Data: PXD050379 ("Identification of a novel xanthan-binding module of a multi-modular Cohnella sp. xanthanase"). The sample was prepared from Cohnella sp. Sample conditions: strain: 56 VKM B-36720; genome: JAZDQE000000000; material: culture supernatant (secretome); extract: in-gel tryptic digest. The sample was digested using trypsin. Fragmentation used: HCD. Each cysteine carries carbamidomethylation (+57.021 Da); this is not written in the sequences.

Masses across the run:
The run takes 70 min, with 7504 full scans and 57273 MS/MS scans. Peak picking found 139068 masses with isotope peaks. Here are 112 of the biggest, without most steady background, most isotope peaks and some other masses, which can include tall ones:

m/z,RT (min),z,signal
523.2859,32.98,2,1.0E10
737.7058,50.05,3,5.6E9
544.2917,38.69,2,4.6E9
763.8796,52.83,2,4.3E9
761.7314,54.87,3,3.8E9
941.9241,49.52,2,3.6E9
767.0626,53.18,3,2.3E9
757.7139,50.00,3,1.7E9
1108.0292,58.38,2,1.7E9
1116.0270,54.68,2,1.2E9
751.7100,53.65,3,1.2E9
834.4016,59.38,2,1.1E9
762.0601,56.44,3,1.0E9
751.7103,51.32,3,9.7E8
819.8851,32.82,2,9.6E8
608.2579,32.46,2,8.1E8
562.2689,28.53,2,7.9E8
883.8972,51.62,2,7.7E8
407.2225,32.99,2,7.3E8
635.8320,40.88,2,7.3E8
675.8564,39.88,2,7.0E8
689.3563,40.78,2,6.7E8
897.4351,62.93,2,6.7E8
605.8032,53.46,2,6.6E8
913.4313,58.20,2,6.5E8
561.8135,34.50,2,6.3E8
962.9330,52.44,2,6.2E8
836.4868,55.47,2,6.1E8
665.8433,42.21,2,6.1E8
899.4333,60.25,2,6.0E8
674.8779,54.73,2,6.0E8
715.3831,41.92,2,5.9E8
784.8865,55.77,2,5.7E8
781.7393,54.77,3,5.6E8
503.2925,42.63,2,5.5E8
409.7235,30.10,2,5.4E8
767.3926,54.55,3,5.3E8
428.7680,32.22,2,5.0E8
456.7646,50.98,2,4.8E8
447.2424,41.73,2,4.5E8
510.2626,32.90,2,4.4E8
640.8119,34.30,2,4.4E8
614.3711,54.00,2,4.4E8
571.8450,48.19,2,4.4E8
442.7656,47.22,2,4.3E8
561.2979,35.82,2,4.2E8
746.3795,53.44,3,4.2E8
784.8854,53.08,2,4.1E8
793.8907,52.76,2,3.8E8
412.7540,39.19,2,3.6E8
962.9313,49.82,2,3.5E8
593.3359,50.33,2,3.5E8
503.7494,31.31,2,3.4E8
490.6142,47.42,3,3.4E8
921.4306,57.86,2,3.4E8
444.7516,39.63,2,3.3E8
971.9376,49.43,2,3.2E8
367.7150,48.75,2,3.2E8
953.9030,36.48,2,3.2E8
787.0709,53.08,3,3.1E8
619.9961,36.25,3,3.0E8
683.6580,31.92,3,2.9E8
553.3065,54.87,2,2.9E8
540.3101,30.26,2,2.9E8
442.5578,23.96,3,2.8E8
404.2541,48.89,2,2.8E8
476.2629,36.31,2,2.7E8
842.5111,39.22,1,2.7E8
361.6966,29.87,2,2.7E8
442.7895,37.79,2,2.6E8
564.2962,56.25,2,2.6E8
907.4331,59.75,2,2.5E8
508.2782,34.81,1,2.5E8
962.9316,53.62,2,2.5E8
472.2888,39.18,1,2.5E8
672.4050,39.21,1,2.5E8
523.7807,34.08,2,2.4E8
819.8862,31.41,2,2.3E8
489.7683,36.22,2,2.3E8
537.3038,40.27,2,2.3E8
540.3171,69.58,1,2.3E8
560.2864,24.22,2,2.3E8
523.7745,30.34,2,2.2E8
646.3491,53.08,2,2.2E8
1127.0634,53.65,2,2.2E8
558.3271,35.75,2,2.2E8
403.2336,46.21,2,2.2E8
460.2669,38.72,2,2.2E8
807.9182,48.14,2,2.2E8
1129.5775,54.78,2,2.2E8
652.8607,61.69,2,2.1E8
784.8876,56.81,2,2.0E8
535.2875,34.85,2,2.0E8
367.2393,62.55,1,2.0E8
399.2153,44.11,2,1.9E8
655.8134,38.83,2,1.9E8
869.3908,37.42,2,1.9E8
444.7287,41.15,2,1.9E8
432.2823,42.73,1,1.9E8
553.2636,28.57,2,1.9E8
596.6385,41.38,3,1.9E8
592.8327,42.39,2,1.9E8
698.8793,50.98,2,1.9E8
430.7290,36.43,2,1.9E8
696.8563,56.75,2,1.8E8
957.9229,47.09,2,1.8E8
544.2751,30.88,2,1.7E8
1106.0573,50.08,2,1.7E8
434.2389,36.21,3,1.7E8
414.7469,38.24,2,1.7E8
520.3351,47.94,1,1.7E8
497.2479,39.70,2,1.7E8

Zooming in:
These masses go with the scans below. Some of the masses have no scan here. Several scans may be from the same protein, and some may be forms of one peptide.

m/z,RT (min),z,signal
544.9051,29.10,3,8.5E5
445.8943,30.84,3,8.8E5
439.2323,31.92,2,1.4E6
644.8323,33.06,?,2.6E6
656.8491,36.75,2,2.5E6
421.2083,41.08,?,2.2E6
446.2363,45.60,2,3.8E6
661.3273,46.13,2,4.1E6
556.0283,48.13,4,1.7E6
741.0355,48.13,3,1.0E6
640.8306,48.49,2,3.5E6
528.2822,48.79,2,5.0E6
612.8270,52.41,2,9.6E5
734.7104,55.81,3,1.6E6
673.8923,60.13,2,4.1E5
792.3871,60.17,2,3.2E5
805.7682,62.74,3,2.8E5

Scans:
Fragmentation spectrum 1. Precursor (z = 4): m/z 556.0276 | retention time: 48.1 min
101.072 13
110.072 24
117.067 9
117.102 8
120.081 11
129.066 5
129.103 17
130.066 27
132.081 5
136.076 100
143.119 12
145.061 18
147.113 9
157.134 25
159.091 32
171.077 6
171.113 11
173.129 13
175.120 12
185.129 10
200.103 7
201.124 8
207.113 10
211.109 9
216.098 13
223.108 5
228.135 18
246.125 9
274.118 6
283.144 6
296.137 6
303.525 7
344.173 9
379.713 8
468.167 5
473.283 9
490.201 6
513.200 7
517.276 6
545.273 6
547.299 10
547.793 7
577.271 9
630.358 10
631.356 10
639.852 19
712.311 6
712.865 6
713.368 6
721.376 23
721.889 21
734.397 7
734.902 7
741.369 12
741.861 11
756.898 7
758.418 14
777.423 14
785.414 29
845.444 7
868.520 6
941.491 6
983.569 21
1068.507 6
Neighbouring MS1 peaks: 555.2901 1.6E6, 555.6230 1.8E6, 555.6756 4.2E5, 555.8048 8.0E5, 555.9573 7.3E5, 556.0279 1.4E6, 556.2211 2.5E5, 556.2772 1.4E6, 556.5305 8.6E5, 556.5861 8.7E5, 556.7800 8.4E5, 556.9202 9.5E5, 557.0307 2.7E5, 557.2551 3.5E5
Labelled peaks: 147.113 y1; 983.569 y8; 639.852 y11++; 756.898 y13++; 785.414 y14++; 145.061 b2; 216.098 b3; 129.103 y1-H2O; 712.865 y12-NH3++; 117.067 a2; 296.137 internal GTH; 110.072 Imm-H; 136.076 Imm-Y; 159.091 Imm-W; 713.368 y12-NH3++ isotope
Candidate peptides:
1. SGAYSWGAYGTHPYVLLNHK, very likely
Source protein: Oligopeptidase F (pepF, A0ABT6TJ53, Cohnella hashimotonis)

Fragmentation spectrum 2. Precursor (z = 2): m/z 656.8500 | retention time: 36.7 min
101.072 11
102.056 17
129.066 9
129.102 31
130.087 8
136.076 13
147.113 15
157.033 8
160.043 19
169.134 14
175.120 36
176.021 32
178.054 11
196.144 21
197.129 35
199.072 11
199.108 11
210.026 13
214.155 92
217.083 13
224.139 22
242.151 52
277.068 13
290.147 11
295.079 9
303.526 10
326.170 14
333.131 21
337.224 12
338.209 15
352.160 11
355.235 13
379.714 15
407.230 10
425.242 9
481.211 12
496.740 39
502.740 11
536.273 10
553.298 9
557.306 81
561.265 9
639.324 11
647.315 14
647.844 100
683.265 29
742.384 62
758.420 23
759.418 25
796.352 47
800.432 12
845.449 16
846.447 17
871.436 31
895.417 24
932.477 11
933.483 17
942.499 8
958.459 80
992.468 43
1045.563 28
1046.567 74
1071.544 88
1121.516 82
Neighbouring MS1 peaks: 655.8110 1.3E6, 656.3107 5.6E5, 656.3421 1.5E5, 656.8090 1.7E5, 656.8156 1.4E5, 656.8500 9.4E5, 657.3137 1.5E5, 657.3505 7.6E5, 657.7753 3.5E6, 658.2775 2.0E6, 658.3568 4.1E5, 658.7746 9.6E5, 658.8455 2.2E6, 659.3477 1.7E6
Labelled peaks: 175.120 y1; 290.147 y2; 557.306 y5; 742.384 y7; 871.436 y8; 958.459 y9; 1071.544 y10; 536.273 y10++; 242.151 b2; 355.235 b3; 224.139 b2-H2O; 337.224 b3-H2O; 338.209 b3-NH3; 425.242 b4-NH3; 553.298 b5-H2O; 101.072 a1; 214.155 a2; 647.844 precursor-H2O++; 199.072 internal SE-H2O; 217.083 internal SE; 102.056 Imm-E
Candidate peptides:
1. QILSEGQPAVDR, near certain
Source protein: Oligopeptidase F (pepF, A0ABT6TJ53, Cohnella hashimotonis)

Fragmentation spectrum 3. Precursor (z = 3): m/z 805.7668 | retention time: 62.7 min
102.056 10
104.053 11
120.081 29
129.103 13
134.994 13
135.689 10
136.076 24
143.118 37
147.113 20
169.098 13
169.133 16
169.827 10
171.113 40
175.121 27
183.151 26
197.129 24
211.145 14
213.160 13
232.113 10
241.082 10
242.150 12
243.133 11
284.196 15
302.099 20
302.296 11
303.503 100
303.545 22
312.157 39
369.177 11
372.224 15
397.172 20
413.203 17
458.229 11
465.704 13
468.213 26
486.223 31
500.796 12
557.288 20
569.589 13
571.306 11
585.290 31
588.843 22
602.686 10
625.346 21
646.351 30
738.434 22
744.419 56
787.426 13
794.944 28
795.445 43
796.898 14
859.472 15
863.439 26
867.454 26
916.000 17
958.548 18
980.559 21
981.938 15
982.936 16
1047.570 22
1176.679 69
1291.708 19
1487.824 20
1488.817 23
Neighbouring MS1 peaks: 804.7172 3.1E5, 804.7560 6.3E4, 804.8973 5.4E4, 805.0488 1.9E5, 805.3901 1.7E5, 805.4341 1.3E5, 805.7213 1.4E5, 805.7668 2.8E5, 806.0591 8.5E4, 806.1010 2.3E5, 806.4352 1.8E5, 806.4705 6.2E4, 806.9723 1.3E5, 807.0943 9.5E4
Labelled peaks: 175.121 y1; 625.346 y5; 738.434 y6; 980.559 y8; 1176.679 y10; 588.843 y10++; 1291.708 y11; 646.351 y11++; 1487.824 y13; 744.419 y13++; 794.944 y14++; 859.472 y15++; 916.000 y16++; 302.099 b3; 486.223 b5; 585.290 b6; 397.172 b4-H2O; 468.213 b5-H2O; 102.056 a1; 458.229 a5; 284.196 internal LAV; 312.157 internal PVD; 413.203 internal TPVD; 795.445 y14++ isotope; 1488.817 y13 isotope
Candidate peptides:
1. EGDLAVIETPVDPVLEIAEIHR, near certain
Source protein: UbiD family decarboxylase (KB449_04795, A0ABT6TBS2, Cohnella hashimotonis)

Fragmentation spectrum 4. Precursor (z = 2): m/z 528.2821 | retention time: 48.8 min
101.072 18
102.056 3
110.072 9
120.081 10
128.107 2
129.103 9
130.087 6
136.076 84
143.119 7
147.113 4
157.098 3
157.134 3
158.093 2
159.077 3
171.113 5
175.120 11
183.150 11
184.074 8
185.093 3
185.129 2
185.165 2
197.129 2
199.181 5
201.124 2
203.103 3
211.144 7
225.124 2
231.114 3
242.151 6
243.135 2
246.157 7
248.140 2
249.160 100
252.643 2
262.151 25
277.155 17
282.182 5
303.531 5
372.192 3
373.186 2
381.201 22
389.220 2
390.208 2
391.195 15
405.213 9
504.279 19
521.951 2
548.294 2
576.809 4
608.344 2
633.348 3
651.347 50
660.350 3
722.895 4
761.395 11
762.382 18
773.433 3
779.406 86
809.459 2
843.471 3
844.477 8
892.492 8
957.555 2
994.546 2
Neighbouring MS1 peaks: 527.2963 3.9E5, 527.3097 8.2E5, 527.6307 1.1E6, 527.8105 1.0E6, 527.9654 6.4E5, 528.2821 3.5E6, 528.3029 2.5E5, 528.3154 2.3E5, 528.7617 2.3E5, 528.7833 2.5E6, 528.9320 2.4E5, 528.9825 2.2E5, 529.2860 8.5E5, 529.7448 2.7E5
Labelled peaks: 175.120 y1; 262.151 y2; 391.195 y3; 504.279 y4; 252.643 y4++; 651.347 y5; 779.406 y6; 390.208 y6++; 892.492 y7; 277.155 b2; 405.213 b3; 158.093 y1-NH3; 373.186 y3-H2O; 761.395 y6-H2O; 762.382 y6-NH3; 381.201 y6-H2O++; 249.160 a2; 225.124 internal LE-H2O; 242.151 internal IQ; 243.135 internal LE; 389.220 internal IQF; 101.072 Imm-Q; 102.056 Imm-E; 120.081 Imm-F; 136.076 Imm-Y
Candidate peptides:
1. YIQFLESR, near certain
Source protein: Oligopeptidase F (pepF, A0ABT6TJ53, Cohnella hashimotonis)

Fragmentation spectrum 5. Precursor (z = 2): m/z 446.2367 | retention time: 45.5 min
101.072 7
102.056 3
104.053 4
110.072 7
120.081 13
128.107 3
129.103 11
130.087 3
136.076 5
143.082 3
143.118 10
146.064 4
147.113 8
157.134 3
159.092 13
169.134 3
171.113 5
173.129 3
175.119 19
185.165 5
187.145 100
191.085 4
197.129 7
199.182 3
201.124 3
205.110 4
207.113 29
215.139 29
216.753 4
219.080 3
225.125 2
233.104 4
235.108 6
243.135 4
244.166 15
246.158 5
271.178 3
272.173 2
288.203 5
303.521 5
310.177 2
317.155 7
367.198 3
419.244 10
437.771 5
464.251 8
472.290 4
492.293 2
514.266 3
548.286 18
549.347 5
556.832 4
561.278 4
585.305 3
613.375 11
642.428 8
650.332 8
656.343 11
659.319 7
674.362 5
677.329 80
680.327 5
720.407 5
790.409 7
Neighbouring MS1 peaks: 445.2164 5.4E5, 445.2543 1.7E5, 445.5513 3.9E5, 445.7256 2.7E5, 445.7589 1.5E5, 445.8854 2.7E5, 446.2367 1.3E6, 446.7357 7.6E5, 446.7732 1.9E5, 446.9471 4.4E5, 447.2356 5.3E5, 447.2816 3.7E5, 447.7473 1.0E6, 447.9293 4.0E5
Labelled peaks: 175.119 y1; 288.203 y2; 419.244 y3; 548.286 y4; 677.329 y5; 790.409 y6; 215.139 b2; 271.178 y2-NH3; 659.319 y5-H2O; 197.129 b2-H2O; 187.145 a2; 225.125 internal LE-H2O; 243.135 internal LE; 102.056 Imm-E; 104.053 Imm-M
Candidate peptides:
1. TLEEMLR, near certain
Source protein: Oligopeptidase F (pepF, A0ABT6TJ53, Cohnella hashimotonis)

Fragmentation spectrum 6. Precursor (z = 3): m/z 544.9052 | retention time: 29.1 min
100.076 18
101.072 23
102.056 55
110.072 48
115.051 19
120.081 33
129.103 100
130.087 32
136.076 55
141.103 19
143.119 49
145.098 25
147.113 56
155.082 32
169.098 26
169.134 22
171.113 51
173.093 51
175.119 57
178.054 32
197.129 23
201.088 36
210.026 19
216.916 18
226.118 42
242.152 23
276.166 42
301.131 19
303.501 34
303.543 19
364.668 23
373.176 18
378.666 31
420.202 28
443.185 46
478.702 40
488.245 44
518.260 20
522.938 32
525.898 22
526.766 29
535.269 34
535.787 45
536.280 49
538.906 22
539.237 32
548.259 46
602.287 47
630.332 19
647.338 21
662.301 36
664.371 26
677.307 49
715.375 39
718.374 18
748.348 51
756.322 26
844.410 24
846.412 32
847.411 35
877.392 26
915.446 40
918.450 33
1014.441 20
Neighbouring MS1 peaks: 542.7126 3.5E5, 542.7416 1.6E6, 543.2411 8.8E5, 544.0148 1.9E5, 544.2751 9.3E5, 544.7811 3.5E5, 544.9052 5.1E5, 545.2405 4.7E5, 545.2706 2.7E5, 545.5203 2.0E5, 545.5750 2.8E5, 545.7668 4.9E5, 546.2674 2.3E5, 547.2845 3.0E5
Labelled peaks: 175.119 y1; 420.202 y3; 548.259 y4; 677.307 y5; 748.348 y6; 877.392 y7; 1014.441 y8; 525.898 y13+++; 115.051 b2; 756.322 b7; 378.666 b7++; 443.185 b8++; 478.702 b9++; 301.131 b4-H2O; 538.906 precursor-H2O+++; 539.237 precursor-NH3+++; 101.072 Imm-Q; 102.056 Imm-E; 110.072 Imm-H; 120.081 Imm-F; 136.076 Imm-Y
Candidate peptides:
1. GGGFHYHEAEQMNR, near certain
Source protein: UbiD family decarboxylase (KB449_04795, A0ABT6TBS2, Cohnella hashimotonis)

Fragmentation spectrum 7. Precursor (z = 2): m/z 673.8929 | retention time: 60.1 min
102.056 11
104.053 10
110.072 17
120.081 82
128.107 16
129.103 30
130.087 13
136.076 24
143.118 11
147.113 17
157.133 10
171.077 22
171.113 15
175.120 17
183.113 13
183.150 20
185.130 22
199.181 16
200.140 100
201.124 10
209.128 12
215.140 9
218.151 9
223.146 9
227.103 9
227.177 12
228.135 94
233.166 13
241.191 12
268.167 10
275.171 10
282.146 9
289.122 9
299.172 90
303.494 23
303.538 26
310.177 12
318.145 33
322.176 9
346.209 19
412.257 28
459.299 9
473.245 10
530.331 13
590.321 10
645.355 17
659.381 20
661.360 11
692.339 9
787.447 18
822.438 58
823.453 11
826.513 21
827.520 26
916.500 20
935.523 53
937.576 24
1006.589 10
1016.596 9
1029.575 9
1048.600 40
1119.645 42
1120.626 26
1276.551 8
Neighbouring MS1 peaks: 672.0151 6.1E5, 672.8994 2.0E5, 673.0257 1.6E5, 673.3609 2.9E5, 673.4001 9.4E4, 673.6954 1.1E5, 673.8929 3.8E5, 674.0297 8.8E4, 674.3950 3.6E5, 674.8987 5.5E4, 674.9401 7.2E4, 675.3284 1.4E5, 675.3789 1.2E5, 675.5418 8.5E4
Labelled peaks: 147.113 y1; 275.171 y2; 346.209 y3; 459.299 y4; 530.331 y5; 659.381 y6; 822.438 y7; 935.523 y8; 1048.600 y9; 1119.645 y10; 228.135 b2; 299.172 b3; 412.257 b4; 129.103 y1-H2O; 130.087 y1-NH3; 282.146 b3-NH3; 200.140 a2; 157.133 internal LA-CO; 185.130 internal LA; 199.181 internal LL-CO; 227.177 internal LL; 102.056 Imm-E; 136.076 Imm-Y
Candidate peptides:
1. NLALLYEALAQK, near certain
Source protein: UPF0358 protein KB449_15880 (KB449_15880, A0ABT6TIA9, Cohnella hashimotonis)

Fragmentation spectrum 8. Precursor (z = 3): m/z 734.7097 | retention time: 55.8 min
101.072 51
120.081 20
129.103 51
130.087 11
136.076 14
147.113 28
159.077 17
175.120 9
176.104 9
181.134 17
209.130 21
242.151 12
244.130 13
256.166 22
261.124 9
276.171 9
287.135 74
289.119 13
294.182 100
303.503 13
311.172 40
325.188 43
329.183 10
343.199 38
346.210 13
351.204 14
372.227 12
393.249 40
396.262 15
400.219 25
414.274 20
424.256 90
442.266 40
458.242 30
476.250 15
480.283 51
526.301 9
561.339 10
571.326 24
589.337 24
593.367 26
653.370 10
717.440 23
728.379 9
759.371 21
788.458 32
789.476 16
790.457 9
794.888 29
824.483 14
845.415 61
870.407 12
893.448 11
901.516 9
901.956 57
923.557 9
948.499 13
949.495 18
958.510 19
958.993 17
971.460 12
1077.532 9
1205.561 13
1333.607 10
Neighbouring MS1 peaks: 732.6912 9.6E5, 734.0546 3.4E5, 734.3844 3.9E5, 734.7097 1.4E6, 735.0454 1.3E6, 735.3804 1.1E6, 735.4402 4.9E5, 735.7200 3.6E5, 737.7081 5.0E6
Labelled peaks: 147.113 y1; 346.210 y3; 870.407 y8; 971.460 y9; 1205.561 y11; 1333.607 y12; 759.371 y14++; 794.888 y15++; 845.415 y16++; 901.956 y17++; 159.077 b2; 287.135 b3; 400.219 b4; 129.103 y1-H2O; 130.087 y1-NH3; 329.183 y3-NH3; 893.448 y17-NH3++; 949.495 y18-H2O++; 372.227 a4; 244.130 internal TAA; 256.166 internal AAL; 476.250 internal LQSF; 101.072 Imm-Q; 120.081 Imm-F
Candidate peptides:
1. TGQILTAALQSFTHGTNDAQK, near certain
Source protein: Inorganic phosphate transporter (KB449_24395, A0ABT6TPG2, Cohnella hashimotonis)

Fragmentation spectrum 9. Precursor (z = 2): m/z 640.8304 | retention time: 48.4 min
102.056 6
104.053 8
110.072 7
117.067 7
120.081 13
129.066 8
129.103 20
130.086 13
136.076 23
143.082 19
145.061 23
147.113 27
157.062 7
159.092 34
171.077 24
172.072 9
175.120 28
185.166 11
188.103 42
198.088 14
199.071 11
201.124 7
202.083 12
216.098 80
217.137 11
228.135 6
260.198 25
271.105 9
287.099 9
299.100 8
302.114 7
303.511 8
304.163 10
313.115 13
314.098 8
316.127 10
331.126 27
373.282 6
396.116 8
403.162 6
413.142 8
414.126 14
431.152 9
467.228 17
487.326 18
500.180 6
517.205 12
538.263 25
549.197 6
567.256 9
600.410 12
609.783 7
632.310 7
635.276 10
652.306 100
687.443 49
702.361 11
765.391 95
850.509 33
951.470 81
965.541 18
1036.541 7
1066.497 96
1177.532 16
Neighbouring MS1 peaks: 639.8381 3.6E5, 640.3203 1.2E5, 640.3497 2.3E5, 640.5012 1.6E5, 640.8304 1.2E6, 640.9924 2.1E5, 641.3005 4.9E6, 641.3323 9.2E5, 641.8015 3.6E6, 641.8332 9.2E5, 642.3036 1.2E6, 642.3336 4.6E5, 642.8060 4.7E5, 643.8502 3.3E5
Labelled peaks: 147.113 y1; 260.198 y2; 373.282 y3; 487.326 y4; 600.410 y5; 687.443 y6; 850.509 y7; 965.541 y8; 145.061 b2; 202.083 b3; 316.127 b4; 431.152 b5; 129.103 y1-H2O; 130.086 y1-NH3; 299.100 b4-NH3; 413.142 b5-H2O; 414.126 b5-NH3; 117.067 a2; 403.162 a5; 632.310 precursor-NH3++; 287.099 internal GND; 136.076 Imm-Y
Candidate peptides:
1. SGGNDYSINILK, near certain
Source protein: Oligopeptidase F (pepF, A0ABT6TJ53, Cohnella hashimotonis)

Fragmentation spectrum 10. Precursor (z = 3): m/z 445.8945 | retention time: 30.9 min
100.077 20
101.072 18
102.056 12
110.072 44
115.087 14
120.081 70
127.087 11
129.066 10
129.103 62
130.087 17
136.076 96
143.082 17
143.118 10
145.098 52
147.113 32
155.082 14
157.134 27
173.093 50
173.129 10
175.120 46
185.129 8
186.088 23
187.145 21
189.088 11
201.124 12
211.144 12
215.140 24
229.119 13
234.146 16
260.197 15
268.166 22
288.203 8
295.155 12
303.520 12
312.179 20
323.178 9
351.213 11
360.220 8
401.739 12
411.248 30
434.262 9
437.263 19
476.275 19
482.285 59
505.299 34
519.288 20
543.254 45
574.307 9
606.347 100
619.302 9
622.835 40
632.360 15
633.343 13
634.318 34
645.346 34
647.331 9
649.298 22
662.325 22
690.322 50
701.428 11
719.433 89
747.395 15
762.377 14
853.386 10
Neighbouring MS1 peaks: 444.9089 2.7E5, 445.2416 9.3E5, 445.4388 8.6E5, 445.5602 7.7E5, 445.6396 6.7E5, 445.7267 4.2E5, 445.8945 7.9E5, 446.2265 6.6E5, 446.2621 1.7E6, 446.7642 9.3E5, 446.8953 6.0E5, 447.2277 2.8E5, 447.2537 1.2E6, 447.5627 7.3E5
Labelled peaks: no ion series assigned
Candidate peptides: unknown

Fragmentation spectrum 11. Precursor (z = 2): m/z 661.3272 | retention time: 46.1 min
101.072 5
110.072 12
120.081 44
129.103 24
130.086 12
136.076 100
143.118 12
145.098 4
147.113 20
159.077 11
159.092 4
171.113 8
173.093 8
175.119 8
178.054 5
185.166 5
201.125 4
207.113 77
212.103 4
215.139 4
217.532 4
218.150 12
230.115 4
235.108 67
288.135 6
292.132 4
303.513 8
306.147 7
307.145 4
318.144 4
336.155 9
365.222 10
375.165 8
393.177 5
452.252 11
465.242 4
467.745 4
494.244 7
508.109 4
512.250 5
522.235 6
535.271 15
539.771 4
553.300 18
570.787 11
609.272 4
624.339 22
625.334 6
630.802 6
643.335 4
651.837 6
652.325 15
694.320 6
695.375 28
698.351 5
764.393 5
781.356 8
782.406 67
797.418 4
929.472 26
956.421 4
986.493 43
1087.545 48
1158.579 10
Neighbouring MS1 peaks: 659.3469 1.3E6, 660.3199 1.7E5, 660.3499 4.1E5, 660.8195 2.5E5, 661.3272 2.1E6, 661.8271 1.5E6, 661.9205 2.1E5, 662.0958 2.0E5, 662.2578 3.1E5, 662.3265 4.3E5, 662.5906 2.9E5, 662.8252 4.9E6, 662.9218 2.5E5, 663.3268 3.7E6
Labelled peaks: 147.113 y1; 218.150 y2; 365.222 y3; 452.252 y4; 553.300 y5; 624.339 y6; 695.375 y7; 782.406 y8; 929.472 y9; 465.242 y9++; 986.493 y10; 1087.545 y11; 1158.579 y12; 235.108 b2; 336.155 b3; 393.177 b4; 129.103 y1-H2O; 130.086 y1-NH3; 201.125 y2-NH3; 764.393 y8-H2O; 535.271 y11-H2O++; 570.787 y12-H2O++; 318.144 b3-H2O; 375.165 b4-H2O; 522.235 b5-H2O; 609.272 b6-H2O; 207.113 a2; 652.325 precursor-H2O++; 145.098 internal AT-CO; 159.077 internal TG; 173.093 internal AT; 212.103 internal ATG-H2O; 230.115 internal ATG; 288.135 internal TGF-H2O; 292.132 internal GFS; 306.147 internal TGF; 120.081 Imm-F; 136.076 Imm-Y
Candidate peptides:
1. YATGFSAATSFAK, near certain
Source protein: Oligopeptidase F (pepF, A0ABT6TJ53, Cohnella hashimotonis)

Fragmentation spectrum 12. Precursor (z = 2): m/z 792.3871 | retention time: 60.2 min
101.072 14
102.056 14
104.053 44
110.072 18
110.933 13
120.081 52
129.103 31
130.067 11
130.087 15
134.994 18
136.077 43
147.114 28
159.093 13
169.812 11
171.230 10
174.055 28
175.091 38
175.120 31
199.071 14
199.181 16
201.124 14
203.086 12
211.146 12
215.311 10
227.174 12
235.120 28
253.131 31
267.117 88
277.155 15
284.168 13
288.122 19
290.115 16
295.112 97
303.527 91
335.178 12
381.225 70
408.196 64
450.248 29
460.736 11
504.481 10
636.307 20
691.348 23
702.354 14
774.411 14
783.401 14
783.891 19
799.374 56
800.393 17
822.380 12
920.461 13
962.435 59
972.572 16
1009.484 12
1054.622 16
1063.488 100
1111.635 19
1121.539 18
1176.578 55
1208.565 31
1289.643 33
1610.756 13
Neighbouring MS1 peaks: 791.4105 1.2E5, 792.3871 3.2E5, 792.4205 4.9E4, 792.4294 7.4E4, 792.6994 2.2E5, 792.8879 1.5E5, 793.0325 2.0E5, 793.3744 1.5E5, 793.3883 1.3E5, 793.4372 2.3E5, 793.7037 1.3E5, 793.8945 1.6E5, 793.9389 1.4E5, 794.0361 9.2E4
Labelled peaks: 175.120 y1; 450.248 y3; 636.307 y5; 799.374 y6; 962.435 y7; 1063.488 y8; 1176.578 y9; 1289.643 y10; 295.112 b2; 408.196 b3; 267.117 a2; 199.181 internal LL-CO; 227.174 internal LL; 277.155 internal YL; 101.072 Imm-Q; 104.053 Imm-M; 120.081 Imm-F; 136.077 Imm-Y
Candidate peptides:
1. MYLLTYYADQFR, near certain
Source protein: Oligopeptidase F (pepF, A0ABT6TJ53, Cohnella hashimotonis)

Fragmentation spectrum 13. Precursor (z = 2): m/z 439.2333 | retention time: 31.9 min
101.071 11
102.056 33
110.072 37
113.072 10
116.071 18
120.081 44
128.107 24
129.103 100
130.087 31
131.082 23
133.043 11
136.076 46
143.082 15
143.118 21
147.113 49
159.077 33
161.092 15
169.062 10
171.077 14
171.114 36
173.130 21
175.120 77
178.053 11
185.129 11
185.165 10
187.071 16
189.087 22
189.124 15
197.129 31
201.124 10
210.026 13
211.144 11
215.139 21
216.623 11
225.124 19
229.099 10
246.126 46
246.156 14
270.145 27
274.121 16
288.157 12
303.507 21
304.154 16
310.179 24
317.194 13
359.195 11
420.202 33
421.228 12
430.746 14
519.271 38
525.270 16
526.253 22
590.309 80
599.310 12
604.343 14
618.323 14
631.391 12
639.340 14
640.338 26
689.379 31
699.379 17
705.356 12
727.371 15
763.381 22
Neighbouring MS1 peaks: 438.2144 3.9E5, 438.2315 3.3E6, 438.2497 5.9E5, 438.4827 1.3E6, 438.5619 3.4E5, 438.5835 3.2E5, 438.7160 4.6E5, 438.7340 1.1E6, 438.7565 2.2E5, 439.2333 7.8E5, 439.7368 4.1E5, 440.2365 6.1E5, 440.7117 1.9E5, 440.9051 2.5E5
Labelled peaks: 175.120 y1; 420.202 y4; 519.271 y5; 590.309 y6; 689.379 y7; 189.087 b2; 288.157 b3; 359.195 b4; 171.077 b2-H2O; 270.145 b3-H2O; 161.092 a2
Candidate peptides:
1. STVAVMGGR, near certain
Source protein: YdeI/OmpD-associated family protein (KB449_28750, A0ABT6TR03, Cohnella hashimotonis)

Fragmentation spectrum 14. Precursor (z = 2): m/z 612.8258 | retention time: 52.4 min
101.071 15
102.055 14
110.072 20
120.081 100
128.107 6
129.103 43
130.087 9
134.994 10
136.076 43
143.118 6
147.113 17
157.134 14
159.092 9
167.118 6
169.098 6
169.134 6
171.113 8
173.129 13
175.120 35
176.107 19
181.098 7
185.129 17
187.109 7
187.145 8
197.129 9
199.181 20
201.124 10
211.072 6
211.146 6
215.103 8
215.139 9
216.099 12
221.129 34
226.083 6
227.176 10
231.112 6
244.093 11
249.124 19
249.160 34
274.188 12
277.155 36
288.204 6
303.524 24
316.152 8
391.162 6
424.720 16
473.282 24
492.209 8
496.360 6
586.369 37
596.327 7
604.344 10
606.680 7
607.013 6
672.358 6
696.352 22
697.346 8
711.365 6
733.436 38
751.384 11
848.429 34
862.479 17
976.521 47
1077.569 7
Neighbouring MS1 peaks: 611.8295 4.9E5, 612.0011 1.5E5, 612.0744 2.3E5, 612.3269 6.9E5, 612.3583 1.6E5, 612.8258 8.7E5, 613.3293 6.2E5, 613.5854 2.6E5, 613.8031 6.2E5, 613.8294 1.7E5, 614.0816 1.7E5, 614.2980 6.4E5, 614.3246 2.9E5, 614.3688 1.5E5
Labelled peaks: 175.120 y1; 288.204 y2; 473.282 y4; 586.369 y5; 733.436 y6; 862.479 y7; 976.521 y8; 1077.569 y9; 249.124 b2; 492.209 b4; 231.112 b2-H2O; 221.129 a2; 391.162 internal NEF; 102.055 Imm-E; 120.081 Imm-F
Candidate peptides:
1. FTNEFINAIR, near certain
Source protein: Chromosomal replication initiator protein DnaA (dnaA, A0A3D9KB80, Cohnella phaseoli)

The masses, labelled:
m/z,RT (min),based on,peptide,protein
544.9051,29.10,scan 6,GGGFHYHEAEQMNR,UbiD family decarboxylase (A0ABT6TBS2)
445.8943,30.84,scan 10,unknown,-
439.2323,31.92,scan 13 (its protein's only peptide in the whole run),STVAVMGGR,YdeI/OmpD-associated family protein (A0ABT6TR03) (rests on one peptide)
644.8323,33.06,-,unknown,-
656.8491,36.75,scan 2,QILSEGQPAVDR,pepF
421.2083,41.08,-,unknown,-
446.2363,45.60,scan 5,TLEEMLR,pepF
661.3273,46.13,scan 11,YATGFSAATSFAK,pepF
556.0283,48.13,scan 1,SGAYSWGAYGTHPYVLLNHK,pepF
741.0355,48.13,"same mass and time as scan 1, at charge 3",SGAYSWGAYGTHPYVLLNHK,pepF
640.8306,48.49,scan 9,SGGNDYSINILK,pepF
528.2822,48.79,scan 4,YIQFLESR,pepF
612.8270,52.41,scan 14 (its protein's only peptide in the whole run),FTNEFINAIR,dnaA (rests on one peptide)
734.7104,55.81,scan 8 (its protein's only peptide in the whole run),TGQILTAALQSFTHGTNDAQK,Inorganic phosphate transporter (A0ABT6TPG2) (rests on one peptide)
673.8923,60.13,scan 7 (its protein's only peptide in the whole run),NLALLYEALAQK,UPF0358 protein KB449_15880 (A0ABT6TIA9) (rests on one peptide)
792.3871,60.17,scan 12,MYLLTYYADQFR,pepF
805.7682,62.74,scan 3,EGDLAVIETPVDPVLEIAEIHR,UbiD family decarboxylase (A0ABT6TBS2)

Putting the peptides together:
- Scans 1, 2, 4, 5, 9, 11 and 12: 7 peptides of Oligopeptidase F (pepF, A0ABT6TJ53, Cohnella hashimotonis). These scans cover residues 138-144, 200-207, 358-377, 441-452, 524-548 and 555-566 of its 598 residues.
- Scans 3 and 6: 2 peptides of UbiD family decarboxylase (KB449_04795, A0ABT6TBS2, Cohnella hashimotonis). These scans cover residues 16-37 and 192-205 of its 591 residues.